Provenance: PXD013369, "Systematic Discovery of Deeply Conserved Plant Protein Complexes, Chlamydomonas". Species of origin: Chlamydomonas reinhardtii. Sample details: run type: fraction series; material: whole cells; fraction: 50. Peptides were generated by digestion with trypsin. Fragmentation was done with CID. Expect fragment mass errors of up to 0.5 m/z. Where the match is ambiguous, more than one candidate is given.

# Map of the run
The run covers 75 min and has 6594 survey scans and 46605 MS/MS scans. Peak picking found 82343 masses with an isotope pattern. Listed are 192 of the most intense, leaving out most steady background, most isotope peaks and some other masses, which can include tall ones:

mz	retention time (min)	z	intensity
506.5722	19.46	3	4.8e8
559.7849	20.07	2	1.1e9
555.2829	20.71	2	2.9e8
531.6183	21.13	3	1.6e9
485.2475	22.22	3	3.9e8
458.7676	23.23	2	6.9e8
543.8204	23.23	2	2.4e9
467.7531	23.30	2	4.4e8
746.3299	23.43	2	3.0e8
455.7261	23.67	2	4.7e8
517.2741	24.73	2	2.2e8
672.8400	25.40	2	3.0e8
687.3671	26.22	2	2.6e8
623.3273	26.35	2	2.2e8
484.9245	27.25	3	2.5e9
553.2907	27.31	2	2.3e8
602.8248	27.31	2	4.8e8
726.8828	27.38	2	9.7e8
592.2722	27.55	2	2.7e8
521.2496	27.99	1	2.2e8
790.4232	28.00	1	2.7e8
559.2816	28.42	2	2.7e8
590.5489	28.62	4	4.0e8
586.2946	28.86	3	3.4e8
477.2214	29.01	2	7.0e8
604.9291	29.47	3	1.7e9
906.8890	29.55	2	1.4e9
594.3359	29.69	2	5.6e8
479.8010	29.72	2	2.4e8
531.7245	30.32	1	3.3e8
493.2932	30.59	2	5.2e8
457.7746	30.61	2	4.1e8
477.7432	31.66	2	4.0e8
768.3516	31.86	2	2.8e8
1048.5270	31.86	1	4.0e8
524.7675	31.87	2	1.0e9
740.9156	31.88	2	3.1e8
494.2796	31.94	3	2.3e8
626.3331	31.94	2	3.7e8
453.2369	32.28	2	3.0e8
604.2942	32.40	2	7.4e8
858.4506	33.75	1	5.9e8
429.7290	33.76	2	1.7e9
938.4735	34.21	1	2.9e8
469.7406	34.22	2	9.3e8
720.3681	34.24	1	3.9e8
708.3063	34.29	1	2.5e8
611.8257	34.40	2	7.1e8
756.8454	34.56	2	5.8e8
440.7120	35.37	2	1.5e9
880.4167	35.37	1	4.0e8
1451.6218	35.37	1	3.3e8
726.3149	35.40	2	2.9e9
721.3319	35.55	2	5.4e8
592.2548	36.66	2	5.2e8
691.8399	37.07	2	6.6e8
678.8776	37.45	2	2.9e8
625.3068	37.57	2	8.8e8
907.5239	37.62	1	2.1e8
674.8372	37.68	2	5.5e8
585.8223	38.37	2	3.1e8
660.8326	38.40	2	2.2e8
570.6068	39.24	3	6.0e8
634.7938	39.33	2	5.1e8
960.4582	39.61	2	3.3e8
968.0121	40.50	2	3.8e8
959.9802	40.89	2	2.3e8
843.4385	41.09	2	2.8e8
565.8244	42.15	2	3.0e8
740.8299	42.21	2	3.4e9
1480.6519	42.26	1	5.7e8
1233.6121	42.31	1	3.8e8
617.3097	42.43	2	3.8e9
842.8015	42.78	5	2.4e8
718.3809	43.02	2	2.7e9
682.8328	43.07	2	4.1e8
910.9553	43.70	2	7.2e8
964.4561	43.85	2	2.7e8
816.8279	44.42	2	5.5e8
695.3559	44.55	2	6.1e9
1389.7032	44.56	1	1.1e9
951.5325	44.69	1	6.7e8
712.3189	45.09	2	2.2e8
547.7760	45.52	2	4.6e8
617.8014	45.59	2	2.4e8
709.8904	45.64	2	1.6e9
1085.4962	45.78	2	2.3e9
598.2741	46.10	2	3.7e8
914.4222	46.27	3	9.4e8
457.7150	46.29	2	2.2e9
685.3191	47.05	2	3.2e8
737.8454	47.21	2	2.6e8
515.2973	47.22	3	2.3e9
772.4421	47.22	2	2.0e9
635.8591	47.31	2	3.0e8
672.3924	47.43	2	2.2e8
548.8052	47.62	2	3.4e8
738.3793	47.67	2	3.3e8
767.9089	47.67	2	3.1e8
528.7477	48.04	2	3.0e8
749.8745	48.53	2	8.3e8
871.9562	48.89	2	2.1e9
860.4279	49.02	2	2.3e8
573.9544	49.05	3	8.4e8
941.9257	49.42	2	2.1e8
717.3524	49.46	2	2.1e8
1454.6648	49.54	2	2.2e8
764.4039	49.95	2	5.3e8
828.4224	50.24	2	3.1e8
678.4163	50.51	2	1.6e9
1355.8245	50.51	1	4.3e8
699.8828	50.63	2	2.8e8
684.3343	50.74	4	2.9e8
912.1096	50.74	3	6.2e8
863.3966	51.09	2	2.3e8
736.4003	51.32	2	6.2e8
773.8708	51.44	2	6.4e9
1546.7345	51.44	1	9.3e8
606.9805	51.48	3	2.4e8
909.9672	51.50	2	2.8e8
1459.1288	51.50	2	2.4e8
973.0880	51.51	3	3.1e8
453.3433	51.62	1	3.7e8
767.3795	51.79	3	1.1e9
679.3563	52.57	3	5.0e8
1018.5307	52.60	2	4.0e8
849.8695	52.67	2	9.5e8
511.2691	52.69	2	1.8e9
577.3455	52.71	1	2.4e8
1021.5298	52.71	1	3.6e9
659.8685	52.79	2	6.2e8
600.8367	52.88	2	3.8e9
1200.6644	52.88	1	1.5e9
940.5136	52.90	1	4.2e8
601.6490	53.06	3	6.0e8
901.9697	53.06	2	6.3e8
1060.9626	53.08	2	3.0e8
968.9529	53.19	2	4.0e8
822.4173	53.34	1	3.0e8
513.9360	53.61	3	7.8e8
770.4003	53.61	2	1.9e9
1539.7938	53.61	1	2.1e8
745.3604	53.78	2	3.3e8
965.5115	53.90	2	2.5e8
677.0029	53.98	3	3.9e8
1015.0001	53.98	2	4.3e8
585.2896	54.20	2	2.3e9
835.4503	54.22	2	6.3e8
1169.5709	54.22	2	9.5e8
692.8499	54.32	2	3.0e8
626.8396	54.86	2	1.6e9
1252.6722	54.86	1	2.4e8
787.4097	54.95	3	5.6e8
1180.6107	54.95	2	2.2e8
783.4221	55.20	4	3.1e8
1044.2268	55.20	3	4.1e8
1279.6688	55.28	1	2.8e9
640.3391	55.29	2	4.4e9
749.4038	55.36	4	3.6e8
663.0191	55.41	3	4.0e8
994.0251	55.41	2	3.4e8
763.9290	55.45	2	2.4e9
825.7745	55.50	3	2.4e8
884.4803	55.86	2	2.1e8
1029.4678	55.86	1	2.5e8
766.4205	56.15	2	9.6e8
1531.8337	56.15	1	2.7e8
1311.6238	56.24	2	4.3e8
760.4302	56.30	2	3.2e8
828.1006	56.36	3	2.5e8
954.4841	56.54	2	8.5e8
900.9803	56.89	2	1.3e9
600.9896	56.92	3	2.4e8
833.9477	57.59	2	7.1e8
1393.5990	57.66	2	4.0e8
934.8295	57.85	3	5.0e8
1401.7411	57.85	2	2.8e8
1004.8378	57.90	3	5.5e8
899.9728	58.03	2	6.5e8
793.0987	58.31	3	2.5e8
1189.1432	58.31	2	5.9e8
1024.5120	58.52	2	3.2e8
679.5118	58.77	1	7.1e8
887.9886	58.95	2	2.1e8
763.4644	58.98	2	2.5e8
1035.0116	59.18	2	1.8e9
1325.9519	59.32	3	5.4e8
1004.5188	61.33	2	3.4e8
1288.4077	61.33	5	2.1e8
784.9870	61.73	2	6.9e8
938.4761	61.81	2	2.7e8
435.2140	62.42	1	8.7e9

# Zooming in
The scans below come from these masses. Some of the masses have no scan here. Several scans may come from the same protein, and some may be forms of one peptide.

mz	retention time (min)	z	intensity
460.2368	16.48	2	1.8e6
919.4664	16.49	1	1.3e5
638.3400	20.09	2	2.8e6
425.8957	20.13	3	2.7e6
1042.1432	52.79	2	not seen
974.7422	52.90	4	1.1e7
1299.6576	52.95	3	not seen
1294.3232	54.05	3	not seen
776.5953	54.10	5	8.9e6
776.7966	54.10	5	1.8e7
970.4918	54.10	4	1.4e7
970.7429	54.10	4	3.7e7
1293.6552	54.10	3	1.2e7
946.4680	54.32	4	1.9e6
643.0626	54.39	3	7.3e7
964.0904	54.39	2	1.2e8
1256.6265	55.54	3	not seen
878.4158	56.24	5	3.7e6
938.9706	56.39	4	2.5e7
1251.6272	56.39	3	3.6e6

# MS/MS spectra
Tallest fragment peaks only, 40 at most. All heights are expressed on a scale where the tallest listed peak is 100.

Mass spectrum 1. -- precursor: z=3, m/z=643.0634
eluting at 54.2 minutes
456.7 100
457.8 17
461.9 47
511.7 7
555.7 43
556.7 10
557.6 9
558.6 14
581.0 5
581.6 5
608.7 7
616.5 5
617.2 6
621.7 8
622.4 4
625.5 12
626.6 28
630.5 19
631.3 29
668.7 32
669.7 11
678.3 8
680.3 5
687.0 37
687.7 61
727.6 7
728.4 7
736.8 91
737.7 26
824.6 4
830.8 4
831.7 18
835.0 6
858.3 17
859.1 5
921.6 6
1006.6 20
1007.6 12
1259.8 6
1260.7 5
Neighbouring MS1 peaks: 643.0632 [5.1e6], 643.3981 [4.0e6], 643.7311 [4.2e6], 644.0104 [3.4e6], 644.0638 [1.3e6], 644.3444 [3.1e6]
Peak labels:
* 456.7 = y4
* 457.8 = y4 M+1
* 555.7 = y5 or y11^2
* 581.0 = b11^2
* 621.7 = b12-18^2
* 630.5 = b12^2
* 668.7 = y6
* 669.7 = y6 M+1
* 678.3 = b13-18^2
* 687.0 = b13^2
* 736.8 = b14^2
* 824.6 = y8
* 858.3 = y16^2
* 921.6 = y9
* 1006.6 = b9
* 1007.6 = b9 M+1
* 1259.8 = b12
* 1260.7 = b12 M+1
Proposed peptide: LVELLLHTSPGVLVPALR
P(correct): 90%
Close rivals: none
From: Importin subunit alpha (CHLRE_04g215850v5, A8J9Q1)

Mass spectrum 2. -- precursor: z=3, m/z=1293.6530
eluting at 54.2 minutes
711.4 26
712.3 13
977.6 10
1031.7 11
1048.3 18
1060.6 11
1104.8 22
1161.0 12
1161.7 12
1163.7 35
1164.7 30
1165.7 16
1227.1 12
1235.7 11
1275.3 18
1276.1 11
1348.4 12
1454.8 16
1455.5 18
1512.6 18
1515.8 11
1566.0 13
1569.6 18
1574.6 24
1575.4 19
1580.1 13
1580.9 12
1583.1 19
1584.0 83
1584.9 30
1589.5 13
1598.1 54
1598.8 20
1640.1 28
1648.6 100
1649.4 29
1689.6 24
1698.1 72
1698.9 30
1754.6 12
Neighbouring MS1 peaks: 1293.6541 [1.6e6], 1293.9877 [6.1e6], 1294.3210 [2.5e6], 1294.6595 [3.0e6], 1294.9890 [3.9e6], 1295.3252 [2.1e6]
Peak labels:
* 1048.3 = y18^2
* 1104.8 = y19^2
* 1161.0 = y20^2
* 1227.1 = y33^3
* 1235.7 = y10
* 1454.8 = y25^2
* 1512.6 = y26^2
* 1569.6 = y27^2
* 1598.1 = y28^2
* 1648.6 = y29^2
* 1698.1 = y30^2
* 1754.6 = y31^2
Proposed peptide: TVGNIVTGNDMQTQVIINC(cam)GALAC(cam)LHNLLMTNHKK
P(correct): 90%
Close rivals: none
From: Importin subunit alpha (CHLRE_04g215850v5, A8J9Q1)

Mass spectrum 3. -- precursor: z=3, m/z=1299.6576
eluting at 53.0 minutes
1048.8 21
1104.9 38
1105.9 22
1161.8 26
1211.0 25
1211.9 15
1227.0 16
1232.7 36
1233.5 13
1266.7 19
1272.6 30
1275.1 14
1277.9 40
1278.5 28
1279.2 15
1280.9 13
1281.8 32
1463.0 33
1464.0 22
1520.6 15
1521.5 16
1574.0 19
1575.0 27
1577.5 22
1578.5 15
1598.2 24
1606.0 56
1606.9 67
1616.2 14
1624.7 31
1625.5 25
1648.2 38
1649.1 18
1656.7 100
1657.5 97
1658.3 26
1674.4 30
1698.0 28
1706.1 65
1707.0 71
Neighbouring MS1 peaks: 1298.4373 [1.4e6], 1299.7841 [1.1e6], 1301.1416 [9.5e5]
Peak labels:
* 1048.8 = y18^2
* 1104.9 = y19^2 or y29^3
* 1161.8 = y20^2
* 1211.0 = y21^2
* 1232.7 = y33^3
* 1275.1 = y22^2
* 1463.0 = y25^2
* 1520.6 = y26^2
* 1606.0 = y28^2
* 1656.7 = y29^2
* 1706.1 = y30^2
Proposed peptide: TVGNIVTGNDM(ox)QTQVIINC(cam)GALAC(cam)LHN(deam)LLMTNHKK picked at isotope +1
P(correct): 25%
Close rivals: TVGNIVTGNDM(ox)QTQVIINC(cam)GALAC(cam)LHNLLMTN(deam)HKK picked at isotope +1 (25%); TVGNIVTGNDM(ox)QTQVIINC(cam)GALAC(cam)LHNLLMTNHKK picked at isotope +2 (20%); TVGNIVTGNDM(ox)QTQVIIN(deam)C(cam)GALAC(cam)LHNLLMTNHKK picked at isotope +1 (15%)
From: Importin subunit alpha (CHLRE_04g215850v5, A8J9Q1)

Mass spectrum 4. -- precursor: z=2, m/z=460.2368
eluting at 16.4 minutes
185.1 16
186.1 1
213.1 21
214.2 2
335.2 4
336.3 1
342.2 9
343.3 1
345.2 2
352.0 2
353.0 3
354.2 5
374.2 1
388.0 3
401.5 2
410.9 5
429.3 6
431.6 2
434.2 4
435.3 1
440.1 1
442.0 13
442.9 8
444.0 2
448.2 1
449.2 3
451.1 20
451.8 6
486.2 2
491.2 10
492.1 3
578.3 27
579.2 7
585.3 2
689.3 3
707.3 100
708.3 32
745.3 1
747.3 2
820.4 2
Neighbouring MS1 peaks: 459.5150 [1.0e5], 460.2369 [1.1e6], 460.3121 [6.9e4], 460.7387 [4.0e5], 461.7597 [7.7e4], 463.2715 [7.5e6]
Peak labels:
* 185.1 = a2
* 213.1 = b2
* 335.2 = y2
* 342.2 = b3
* 354.2 = y6^2
* 410.9 = y7^2
* 429.3 = b4
* 434.2 = y3
* 435.3 = y3 M+1
* 451.1 = precursor-18^2
* 486.2 = b5
* 491.2 = y4
* 492.1 = y4 M+1
* 578.3 = y5
* 579.2 = y5 M+1
* 585.3 = b6
* 689.3 = y6-18
* 707.3 = y6
* 708.3 = y6 M+1
* 745.3 = b7
* 820.4 = y7
Proposed peptide: VIESGVC(cam)R
P(correct): 99%
Close rivals: none
From: Importin subunit alpha (CHLRE_04g215850v5, A8J9Q1)

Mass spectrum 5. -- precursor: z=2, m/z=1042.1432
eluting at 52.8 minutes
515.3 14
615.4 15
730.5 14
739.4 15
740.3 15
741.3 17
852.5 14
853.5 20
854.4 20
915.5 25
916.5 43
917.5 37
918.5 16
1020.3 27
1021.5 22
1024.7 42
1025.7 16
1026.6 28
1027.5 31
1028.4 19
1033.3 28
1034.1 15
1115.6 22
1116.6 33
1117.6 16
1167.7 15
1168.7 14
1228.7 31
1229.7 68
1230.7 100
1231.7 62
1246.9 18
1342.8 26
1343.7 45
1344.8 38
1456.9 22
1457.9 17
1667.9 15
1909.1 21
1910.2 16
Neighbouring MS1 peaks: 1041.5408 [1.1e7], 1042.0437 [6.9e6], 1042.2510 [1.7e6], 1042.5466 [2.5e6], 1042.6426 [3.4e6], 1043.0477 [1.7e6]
Peak labels:
* 1033.3 = precursor-18^2
* 1229.7 = y12-17
* 1246.9 = y12
* 1342.8 = y13-17
* 1909.1 = b18
* 1910.2 = b18 M+1
Proposed peptide: RLVELLLHTSPGVLVPALR
P(correct): 60%
Close rivals: none
From: Importin subunit alpha (CHLRE_04g215850v5, A8J9Q1), if the peptide is right

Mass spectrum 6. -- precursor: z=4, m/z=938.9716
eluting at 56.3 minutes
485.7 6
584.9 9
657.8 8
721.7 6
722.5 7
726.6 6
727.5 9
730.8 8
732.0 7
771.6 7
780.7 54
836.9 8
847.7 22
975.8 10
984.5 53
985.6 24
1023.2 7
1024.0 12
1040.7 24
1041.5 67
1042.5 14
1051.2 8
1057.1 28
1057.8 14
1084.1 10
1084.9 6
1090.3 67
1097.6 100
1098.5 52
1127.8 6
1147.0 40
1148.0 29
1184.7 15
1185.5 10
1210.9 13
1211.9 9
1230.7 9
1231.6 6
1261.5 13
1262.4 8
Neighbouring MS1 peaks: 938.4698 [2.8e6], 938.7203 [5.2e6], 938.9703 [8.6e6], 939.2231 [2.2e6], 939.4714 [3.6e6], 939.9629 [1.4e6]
Peak labels:
* 847.7 = y15^2
* 984.5 = y17^2
* 1023.2 = y27^3
* 1041.5 = y18^2
* 1057.1 = y28^3
* 1090.3 = y29^3
* 1097.6 = y19^2
* 1127.8 = y30^3
* 1147.0 = y20^2
* 1184.7 = y32^3
* 1210.9 = y21^2
* 1230.7 = b12
* 1231.6 = b12 M+1
* 1261.5 = y22^2
Proposed peptide: TVGNIVTGNDMQTQVIINC(cam)GALAC(cam)LHNLLMTN(deam)HK picked at isotope +1
P(correct): 35%
Close rivals: TVGNIVTGNDMQTQVIINC(cam)GALAC(cam)LHN(deam)LLMTNHK picked at isotope +1 (30%); TVGNIVTGNDMQTQVIIN(deam)C(cam)GALAC(cam)LHNLLMTNHK picked at isotope +1 (15%); TVGNIVTGNDMQTQVIINC(cam)GALAC(cam)LHNLLMTNHK picked at isotope +2 (10%)
From: Importin subunit alpha (CHLRE_04g215850v5, A8J9Q1)

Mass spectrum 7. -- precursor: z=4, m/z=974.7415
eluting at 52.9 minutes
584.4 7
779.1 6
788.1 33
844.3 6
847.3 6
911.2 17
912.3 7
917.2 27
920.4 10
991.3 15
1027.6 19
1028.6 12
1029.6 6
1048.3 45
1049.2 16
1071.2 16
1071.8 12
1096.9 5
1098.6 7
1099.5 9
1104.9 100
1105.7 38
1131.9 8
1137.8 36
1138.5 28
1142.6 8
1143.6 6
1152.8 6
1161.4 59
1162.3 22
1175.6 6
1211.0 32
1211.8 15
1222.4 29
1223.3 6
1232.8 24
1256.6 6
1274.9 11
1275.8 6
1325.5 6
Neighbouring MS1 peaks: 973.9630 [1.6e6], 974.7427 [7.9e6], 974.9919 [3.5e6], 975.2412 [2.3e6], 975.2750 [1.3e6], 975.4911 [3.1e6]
Peak labels:
* 584.4 = b6
* 788.1 = b15^2
* 847.3 = y14^2
* 911.2 = y16^2
* 991.3 = y17^2
* 1048.3 = y18^2
* 1071.2 = y28^3
* 1098.6 = y9
* 1104.9 = y19^2 or y29^3
* 1137.8 = y30^3
* 1161.4 = y20^2
* 1211.0 = y21^2
* 1274.9 = y22^2
* 1325.5 = y23^2
Proposed peptide: TVGNIVTGNDM(ox)QTQVIINC(cam)GALAC(cam)LHNLLMTNHKK picked at isotope +1
P(correct): 40%
Close rivals: TVGNIVTGNDM(ox)QTQVIINC(cam)GALAC(cam)LHN(deam)LLMTNHKK (15%); TVGNIVTGNDM(ox)QTQVIINC(cam)GALAC(cam)LHNLLMTN(deam)HKK (15%); TVGNIVTGNDM(ox)QTQVIIN(deam)C(cam)GALAC(cam)LHNLLMTNHKK (10%)
From: Importin subunit alpha (CHLRE_04g215850v5, A8J9Q1)

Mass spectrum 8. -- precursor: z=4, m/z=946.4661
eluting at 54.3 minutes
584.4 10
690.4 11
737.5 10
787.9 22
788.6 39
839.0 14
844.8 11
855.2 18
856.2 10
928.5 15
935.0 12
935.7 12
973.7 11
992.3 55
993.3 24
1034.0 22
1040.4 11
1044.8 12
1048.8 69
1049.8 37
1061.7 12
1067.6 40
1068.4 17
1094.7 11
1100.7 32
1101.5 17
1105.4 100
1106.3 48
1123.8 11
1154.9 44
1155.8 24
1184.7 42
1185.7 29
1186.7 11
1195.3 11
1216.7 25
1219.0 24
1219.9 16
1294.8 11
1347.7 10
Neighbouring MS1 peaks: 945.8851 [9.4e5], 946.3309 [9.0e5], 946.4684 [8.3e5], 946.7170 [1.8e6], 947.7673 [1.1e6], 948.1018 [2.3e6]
Peak labels:
* 584.4 = b6
* 935.0 = y16^2
* 992.3 = y17^2
* 1048.8 = y18^2
* 1067.6 = y28^3
* 1100.7 = y29^3 or b11-18
* 1105.4 = y19^2
* 1123.8 = y9
* 1154.9 = y20^2
* 1219.0 = y21^2
* 1347.7 = b13
Proposed peptide: TVGNIVTGNDM(ox)QTQVIINC(cam)GALAC(cam)LHNLLM(ox)TNHK
P(correct): 90%
Close rivals: none
From: Importin subunit alpha (CHLRE_04g215850v5, A8J9Q1)

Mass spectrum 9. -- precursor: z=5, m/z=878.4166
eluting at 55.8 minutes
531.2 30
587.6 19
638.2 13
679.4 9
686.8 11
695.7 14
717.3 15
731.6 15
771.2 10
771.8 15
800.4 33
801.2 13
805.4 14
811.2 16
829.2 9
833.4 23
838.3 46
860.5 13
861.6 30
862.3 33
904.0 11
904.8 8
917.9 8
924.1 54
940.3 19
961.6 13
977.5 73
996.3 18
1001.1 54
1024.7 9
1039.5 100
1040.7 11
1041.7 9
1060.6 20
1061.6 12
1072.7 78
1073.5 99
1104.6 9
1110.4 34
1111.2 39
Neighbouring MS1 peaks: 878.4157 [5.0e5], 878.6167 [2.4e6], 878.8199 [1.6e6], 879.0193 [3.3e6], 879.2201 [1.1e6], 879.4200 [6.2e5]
Peak labels:
* 587.6 = b10^2
* 638.2 = b11^2 or y11^2
* 771.2 = y20^3
* 800.4 = y21^3
* 861.6 = y23^3
* 904.0 = b15^2
* 961.6 = b8
* 1039.5 = b18^2
* 1060.6 = b9
* 1061.6 = b9 M+1
* 1072.7 = y28^3
* 1110.4 = y29^3
Proposed peptide: LIHHSDEEVLTDAC(cam)WALSYLSDGDNDRIDKVIESGVC(cam)R
P(correct): 90%
Close rivals: none
From: Importin subunit alpha (CHLRE_04g215850v5, A8J9Q1)

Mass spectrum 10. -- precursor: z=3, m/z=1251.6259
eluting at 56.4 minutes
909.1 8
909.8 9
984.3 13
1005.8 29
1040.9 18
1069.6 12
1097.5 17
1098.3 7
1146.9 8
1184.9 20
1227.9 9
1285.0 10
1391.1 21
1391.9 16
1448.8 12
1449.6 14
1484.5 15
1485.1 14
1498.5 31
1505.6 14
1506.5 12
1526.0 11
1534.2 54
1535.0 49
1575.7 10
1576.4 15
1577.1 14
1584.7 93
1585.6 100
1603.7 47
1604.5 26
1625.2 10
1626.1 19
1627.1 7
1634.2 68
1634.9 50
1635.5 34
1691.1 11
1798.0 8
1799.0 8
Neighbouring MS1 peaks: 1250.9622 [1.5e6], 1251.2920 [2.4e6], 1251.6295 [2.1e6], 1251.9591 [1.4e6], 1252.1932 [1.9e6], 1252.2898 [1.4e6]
Peak labels:
* 984.3 = y17^2
* 1040.9 = y18^2
* 1097.5 = y19^2
* 1146.9 = y20^2
* 1184.9 = y32^3
* 1391.1 = y24^2 or b26^2
* 1448.8 = y25^2 or b27^2
* 1505.6 = b28^2 or y26^2
* 1534.2 = y27^2
* 1575.7 = y28-18^2
* 1584.7 = y28^2
* 1634.2 = y29^2
* 1691.1 = y30^2
Proposed peptide: TVGNIVTGNDMQTQVIINC(cam)GALAC(cam)LHN(deam)LLMTNHK picked at isotope +1
P(correct): 30%
Close rivals: TVGNIVTGNDMQTQVIINC(cam)GALAC(cam)LHNLLMTN(deam)HK picked at isotope +1 (30%); TVGNIVTGNDMQTQVIIN(deam)C(cam)GALAC(cam)LHNLLMTNHK picked at isotope +1 (25%)
From: Importin subunit alpha (CHLRE_04g215850v5, A8J9Q1)

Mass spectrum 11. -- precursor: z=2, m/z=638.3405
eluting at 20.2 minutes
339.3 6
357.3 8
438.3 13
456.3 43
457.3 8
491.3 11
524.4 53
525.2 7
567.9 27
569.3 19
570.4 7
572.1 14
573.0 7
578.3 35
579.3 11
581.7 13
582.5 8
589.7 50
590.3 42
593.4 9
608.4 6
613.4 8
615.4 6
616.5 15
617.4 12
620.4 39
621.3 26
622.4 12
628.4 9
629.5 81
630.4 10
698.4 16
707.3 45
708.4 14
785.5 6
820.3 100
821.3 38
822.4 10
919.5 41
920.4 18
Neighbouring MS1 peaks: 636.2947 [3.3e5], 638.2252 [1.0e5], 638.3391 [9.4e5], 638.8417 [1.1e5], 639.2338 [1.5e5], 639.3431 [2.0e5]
Against scan 4, this peptide measures about 356.21 Da heavier. Recurring here: that scan's y4, y5, y6 and y7. Moved by the same mass: that scan's b2 to 569.3 (b5 here), b3 to 698.4 (b6 here), b4 to 785.5 (b7 here).
Peak labels:
* 339.3 = b3-18
* 357.3 = b3
* 438.3 = b4-18
* 456.3 = b4
* 457.3 = b4 M+1
* 491.3 = y4
* 524.4 = y9^2
* 569.3 = b5
* 570.4 = b5 M+1
* 578.3 = y5
* 579.3 = y5 M+1
* 629.5 = precursor-18^2
* 698.4 = b6
* 707.3 = y6
* 708.4 = y6 M+1
* 785.5 = b7
* 820.3 = y7
* 821.3 = y7 M+1
* 919.5 = y8
* 920.4 = y8 M+1
Proposed peptide: IDKVIESGVC(cam)R
P(correct): 99%
Close rivals: none
From: Importin subunit alpha (CHLRE_04g215850v5, A8J9Q1)

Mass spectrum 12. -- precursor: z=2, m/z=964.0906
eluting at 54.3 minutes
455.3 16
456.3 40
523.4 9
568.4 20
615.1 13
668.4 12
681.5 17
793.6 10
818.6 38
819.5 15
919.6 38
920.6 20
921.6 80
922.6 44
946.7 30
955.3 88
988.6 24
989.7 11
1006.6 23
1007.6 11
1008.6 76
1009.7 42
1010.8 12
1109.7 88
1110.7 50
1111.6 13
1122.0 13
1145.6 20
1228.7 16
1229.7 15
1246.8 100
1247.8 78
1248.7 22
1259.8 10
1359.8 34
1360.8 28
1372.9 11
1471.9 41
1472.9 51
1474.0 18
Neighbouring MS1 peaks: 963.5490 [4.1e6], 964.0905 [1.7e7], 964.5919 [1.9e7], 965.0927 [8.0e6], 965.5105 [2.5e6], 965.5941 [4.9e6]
Same neutral mass as scan 1, at another charge and at about the same time. Recurring here: scan 1's b9, b12, y4, y6 and y9.
Peak labels:
* 455.3 = b4
* 456.3 = y4
* 568.4 = b5
* 615.1 = y12-18^2
* 668.4 = y6
* 681.5 = b6
* 793.6 = y15^2
* 818.6 = b7
* 819.5 = b7 M+1
* 919.6 = b8
* 920.6 = b8 M+1
* 921.6 = y9
* 922.6 = y9 M+1
* 955.3 = precursor-18^2
* 988.6 = b9-18
* 989.7 = b9-18 M+1
* 1006.6 = b9
* 1007.6 = b9 M+1
* 1008.6 = y10
* 1009.7 = y10 M+1
* 1109.7 = y11
* 1110.7 = y11 M+1
* 1228.7 = y12-18
* 1246.8 = y12
* 1247.8 = y12 M+1
* 1259.8 = b12
* 1359.8 = y13
* 1360.8 = y13 M+1
* 1372.9 = b13
* 1471.9 = b14
* 1472.9 = y14
* 1474.0 = y14 M+1
Proposed peptide: LVELLLHTSPGVLVPALR
P(correct): 99%
Close rivals: none
From: Importin subunit alpha (CHLRE_04g215850v5, A8J9Q1)

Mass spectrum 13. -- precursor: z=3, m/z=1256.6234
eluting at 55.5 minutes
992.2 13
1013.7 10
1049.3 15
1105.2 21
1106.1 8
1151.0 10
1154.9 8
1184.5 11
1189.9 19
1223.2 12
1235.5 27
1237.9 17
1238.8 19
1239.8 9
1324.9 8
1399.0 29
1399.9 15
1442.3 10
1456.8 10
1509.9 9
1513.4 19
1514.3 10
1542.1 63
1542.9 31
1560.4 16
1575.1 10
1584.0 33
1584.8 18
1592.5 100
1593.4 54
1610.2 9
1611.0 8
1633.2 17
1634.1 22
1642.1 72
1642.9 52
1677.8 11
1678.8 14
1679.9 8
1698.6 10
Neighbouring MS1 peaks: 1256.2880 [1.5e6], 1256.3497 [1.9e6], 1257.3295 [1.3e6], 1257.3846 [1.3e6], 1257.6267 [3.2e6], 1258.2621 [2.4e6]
Peak labels:
* 992.2 = y17^2
* 1105.2 = y19^2
* 1151.0 = b22^2
* 1154.9 = y20^2
* 1189.9 = y32^3
* 1399.0 = y24^2
* 1513.4 = y26^2
* 1542.1 = y27^2
* 1592.5 = y28^2
* 1642.1 = y29^2
* 1698.6 = y30^2
Proposed peptide: TVGNIVTGNDMQTQVIINC(cam)GALAC(cam)LHNLLM(ox)TNHK picked at isotope +1
P(correct): 55%
Close rivals: TVGNIVTGNDMQTQVIINC(cam)GALAC(cam)LHN(deam)LLM(ox)TNHK (5%); TVGNIVTGNDMQTQVIINC(cam)GALAC(cam)LHNLLM(ox)TN(deam)HK (5%); TVGNIVTGNDM(ox)QTQVIINC(cam)GALAC(cam)LHNLLMTNHK picked at isotope +1 (5%)
From: Importin subunit alpha (CHLRE_04g215850v5, A8J9Q1), if the peptide is right

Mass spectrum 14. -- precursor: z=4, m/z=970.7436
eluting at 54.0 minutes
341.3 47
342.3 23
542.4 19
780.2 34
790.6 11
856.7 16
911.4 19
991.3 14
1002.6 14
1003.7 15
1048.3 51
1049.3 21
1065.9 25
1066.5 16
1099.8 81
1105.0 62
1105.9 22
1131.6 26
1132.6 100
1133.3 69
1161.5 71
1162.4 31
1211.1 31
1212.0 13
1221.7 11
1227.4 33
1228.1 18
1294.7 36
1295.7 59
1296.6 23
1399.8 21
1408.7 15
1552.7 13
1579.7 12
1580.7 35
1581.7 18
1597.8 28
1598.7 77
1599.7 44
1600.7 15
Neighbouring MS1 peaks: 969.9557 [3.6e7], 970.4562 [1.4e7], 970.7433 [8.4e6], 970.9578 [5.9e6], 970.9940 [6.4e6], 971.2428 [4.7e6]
Peak labels:
* 790.6 = y13^2
* 856.7 = b9
* 911.4 = y16^2
* 991.3 = y17^2
* 1048.3 = y18^2
* 1065.9 = y28^3
* 1105.0 = y19^2
* 1132.6 = y30^3
* 1161.5 = y20^2
* 1211.1 = y21^2
* 1227.4 = y33^3
* 1552.7 = b29-17^2 or b29-18^2
* 1579.7 = y13
* 1597.8 = y28^2
Proposed peptide: TVGNIVTGNDMQTQVIINC(cam)GALAC(cam)LHNLLMTNHKK picked at isotope +1
P(correct): 30%
Close rivals: TVGNIVTGNDMQTQVIINC(cam)GALAC(cam)LHN(deam)LLMTNHKK (25%); TVGNIVTGNDMQTQVIINC(cam)GALAC(cam)LHNLLMTN(deam)HKK (25%); TVGNIVTGNDMQTQVIIN(deam)C(cam)GALAC(cam)LHNLLMTNHKK (5%)
From: Importin subunit alpha (CHLRE_04g215850v5, A8J9Q1)

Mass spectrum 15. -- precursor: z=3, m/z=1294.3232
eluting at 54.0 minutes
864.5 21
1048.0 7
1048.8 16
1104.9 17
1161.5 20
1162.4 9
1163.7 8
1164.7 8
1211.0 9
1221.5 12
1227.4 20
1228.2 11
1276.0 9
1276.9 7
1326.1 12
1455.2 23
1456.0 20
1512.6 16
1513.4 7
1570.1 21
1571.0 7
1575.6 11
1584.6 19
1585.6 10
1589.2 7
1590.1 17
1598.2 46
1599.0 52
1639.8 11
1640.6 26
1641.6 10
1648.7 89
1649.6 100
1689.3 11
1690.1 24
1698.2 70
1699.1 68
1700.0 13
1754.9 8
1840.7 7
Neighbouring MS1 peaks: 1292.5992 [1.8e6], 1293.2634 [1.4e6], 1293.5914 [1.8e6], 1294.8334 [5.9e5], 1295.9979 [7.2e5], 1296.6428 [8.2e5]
Peak labels:
* 1048.8 = y18^2
* 1104.9 = y19^2
* 1161.5 = y20^2
* 1211.0 = y21^2
* 1227.4 = y33^3
* 1326.1 = y23^2
* 1455.2 = y25^2
* 1512.6 = y26^2
* 1570.1 = y27^2
* 1589.2 = y28-18^2
* 1598.2 = y28^2
* 1639.8 = y29-18^2
* 1648.7 = y29^2
* 1698.2 = y30^2
* 1754.9 = y31^2
* 1840.7 = y33^2
Proposed peptide: TVGNIVTGNDMQTQVIINC(cam)GALAC(cam)LHN(deam)LLMTNHKK picked at isotope +1
P(correct): 30%
Close rivals: TVGNIVTGNDMQTQVIINC(cam)GALAC(cam)LHNLLMTN(deam)HKK picked at isotope +1 (30%); TVGNIVTGNDMQTQVIIN(deam)C(cam)GALAC(cam)LHNLLMTNHKK picked at isotope +1 (20%)
From: Importin subunit alpha (CHLRE_04g215850v5, A8J9Q1)

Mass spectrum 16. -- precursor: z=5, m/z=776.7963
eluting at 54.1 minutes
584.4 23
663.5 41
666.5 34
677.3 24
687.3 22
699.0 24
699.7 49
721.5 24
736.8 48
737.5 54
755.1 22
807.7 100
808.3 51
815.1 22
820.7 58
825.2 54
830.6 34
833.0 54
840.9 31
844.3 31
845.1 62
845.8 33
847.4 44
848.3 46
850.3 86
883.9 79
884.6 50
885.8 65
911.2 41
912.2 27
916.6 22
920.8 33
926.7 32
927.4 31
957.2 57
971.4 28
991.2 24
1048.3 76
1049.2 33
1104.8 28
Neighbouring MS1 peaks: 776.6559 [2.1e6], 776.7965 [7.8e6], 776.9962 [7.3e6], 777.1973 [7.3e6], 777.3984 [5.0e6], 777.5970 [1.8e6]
Peak labels:
* 584.4 = b6
* 699.0 = y18^3
* 755.1 = y12^2
* 807.7 = y21^3
* 850.3 = y22^3
* 883.9 = y23^3 or b17-18^2
* 926.7 = y24^3
* 971.4 = b10
* 991.2 = y17^2
* 1048.3 = y18^2
* 1104.8 = y19^2
Proposed peptide: TVGNIVTGNDMQTQVIINC(cam)GALAC(cam)LHNLLMTNHKK picked at isotope +1
P(correct): 85%
Close rivals: none
From: Importin subunit alpha (CHLRE_04g215850v5, A8J9Q1)

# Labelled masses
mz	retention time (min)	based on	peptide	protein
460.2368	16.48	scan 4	VIESGVC(cam)R	Importin subunit alpha (A8J9Q1)
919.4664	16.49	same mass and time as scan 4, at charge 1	VIESGVC(cam)R	Importin subunit alpha (A8J9Q1)
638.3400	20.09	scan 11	IDKVIESGVC(cam)R	Importin subunit alpha (A8J9Q1)
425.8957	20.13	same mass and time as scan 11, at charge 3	IDKVIESGVC(cam)R	Importin subunit alpha (A8J9Q1)
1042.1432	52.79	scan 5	RLVELLLHTSPGVLVPALR (uncertain)	Importin subunit alpha (A8J9Q1), if the peptide is right
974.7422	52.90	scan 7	TVGNIVTGNDM(ox)QTQVIINC(cam)GALAC(cam)LHNLLMTNHKK picked at isotope +1 (uncertain)	Importin subunit alpha (A8J9Q1)
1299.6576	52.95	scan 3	TVGNIVTGNDM(ox)QTQVIINC(cam)GALAC(cam)LHN(deam)LLMTNHKK picked at isotope +1 (uncertain)	Importin subunit alpha (A8J9Q1)
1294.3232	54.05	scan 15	TVGNIVTGNDMQTQVIINC(cam)GALAC(cam)LHN(deam)LLMTNHKK picked at isotope +1 (uncertain)	Importin subunit alpha (A8J9Q1)
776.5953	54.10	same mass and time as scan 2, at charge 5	TVGNIVTGNDMQTQVIINC(cam)GALAC(cam)LHNLLMTNHKK	Importin subunit alpha (A8J9Q1)
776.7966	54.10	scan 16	TVGNIVTGNDMQTQVIINC(cam)GALAC(cam)LHNLLMTNHKK picked at isotope +1	Importin subunit alpha (A8J9Q1)
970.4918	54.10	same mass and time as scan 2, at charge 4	TVGNIVTGNDMQTQVIINC(cam)GALAC(cam)LHNLLMTNHKK	Importin subunit alpha (A8J9Q1)
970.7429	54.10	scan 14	TVGNIVTGNDMQTQVIINC(cam)GALAC(cam)LHNLLMTNHKK picked at isotope +1 (uncertain)	Importin subunit alpha (A8J9Q1)
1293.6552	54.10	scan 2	TVGNIVTGNDMQTQVIINC(cam)GALAC(cam)LHNLLMTNHKK	Importin subunit alpha (A8J9Q1)
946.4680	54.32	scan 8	TVGNIVTGNDM(ox)QTQVIINC(cam)GALAC(cam)LHNLLM(ox)TNHK	Importin subunit alpha (A8J9Q1)
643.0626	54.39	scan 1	LVELLLHTSPGVLVPALR	Importin subunit alpha (A8J9Q1)
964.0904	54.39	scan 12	LVELLLHTSPGVLVPALR	Importin subunit alpha (A8J9Q1)
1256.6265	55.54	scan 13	TVGNIVTGNDMQTQVIINC(cam)GALAC(cam)LHNLLM(ox)TNHK picked at isotope +1 (uncertain)	Importin subunit alpha (A8J9Q1), if the peptide is right
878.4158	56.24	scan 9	LIHHSDEEVLTDAC(cam)WALSYLSDGDNDRIDKVIESGVC(cam)R	Importin subunit alpha (A8J9Q1)
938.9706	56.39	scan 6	TVGNIVTGNDMQTQVIINC(cam)GALAC(cam)LHNLLMTN(deam)HK picked at isotope +1 (uncertain)	Importin subunit alpha (A8J9Q1)
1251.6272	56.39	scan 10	TVGNIVTGNDMQTQVIINC(cam)GALAC(cam)LHN(deam)LLMTNHK picked at isotope +1 (uncertain)	Importin subunit alpha (A8J9Q1)

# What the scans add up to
- Scans 1, 2, 3, 4, 6, 7, 8, 9, 10, 11, 12, 14, 15 and 16: 6 peptides of Importin subunit alpha (CHLRE_04g215850v5, A8J9Q1). These scans cover residues 251-288 and 290-342 of its 555 residues. Scans 5 and 13 may belong here too.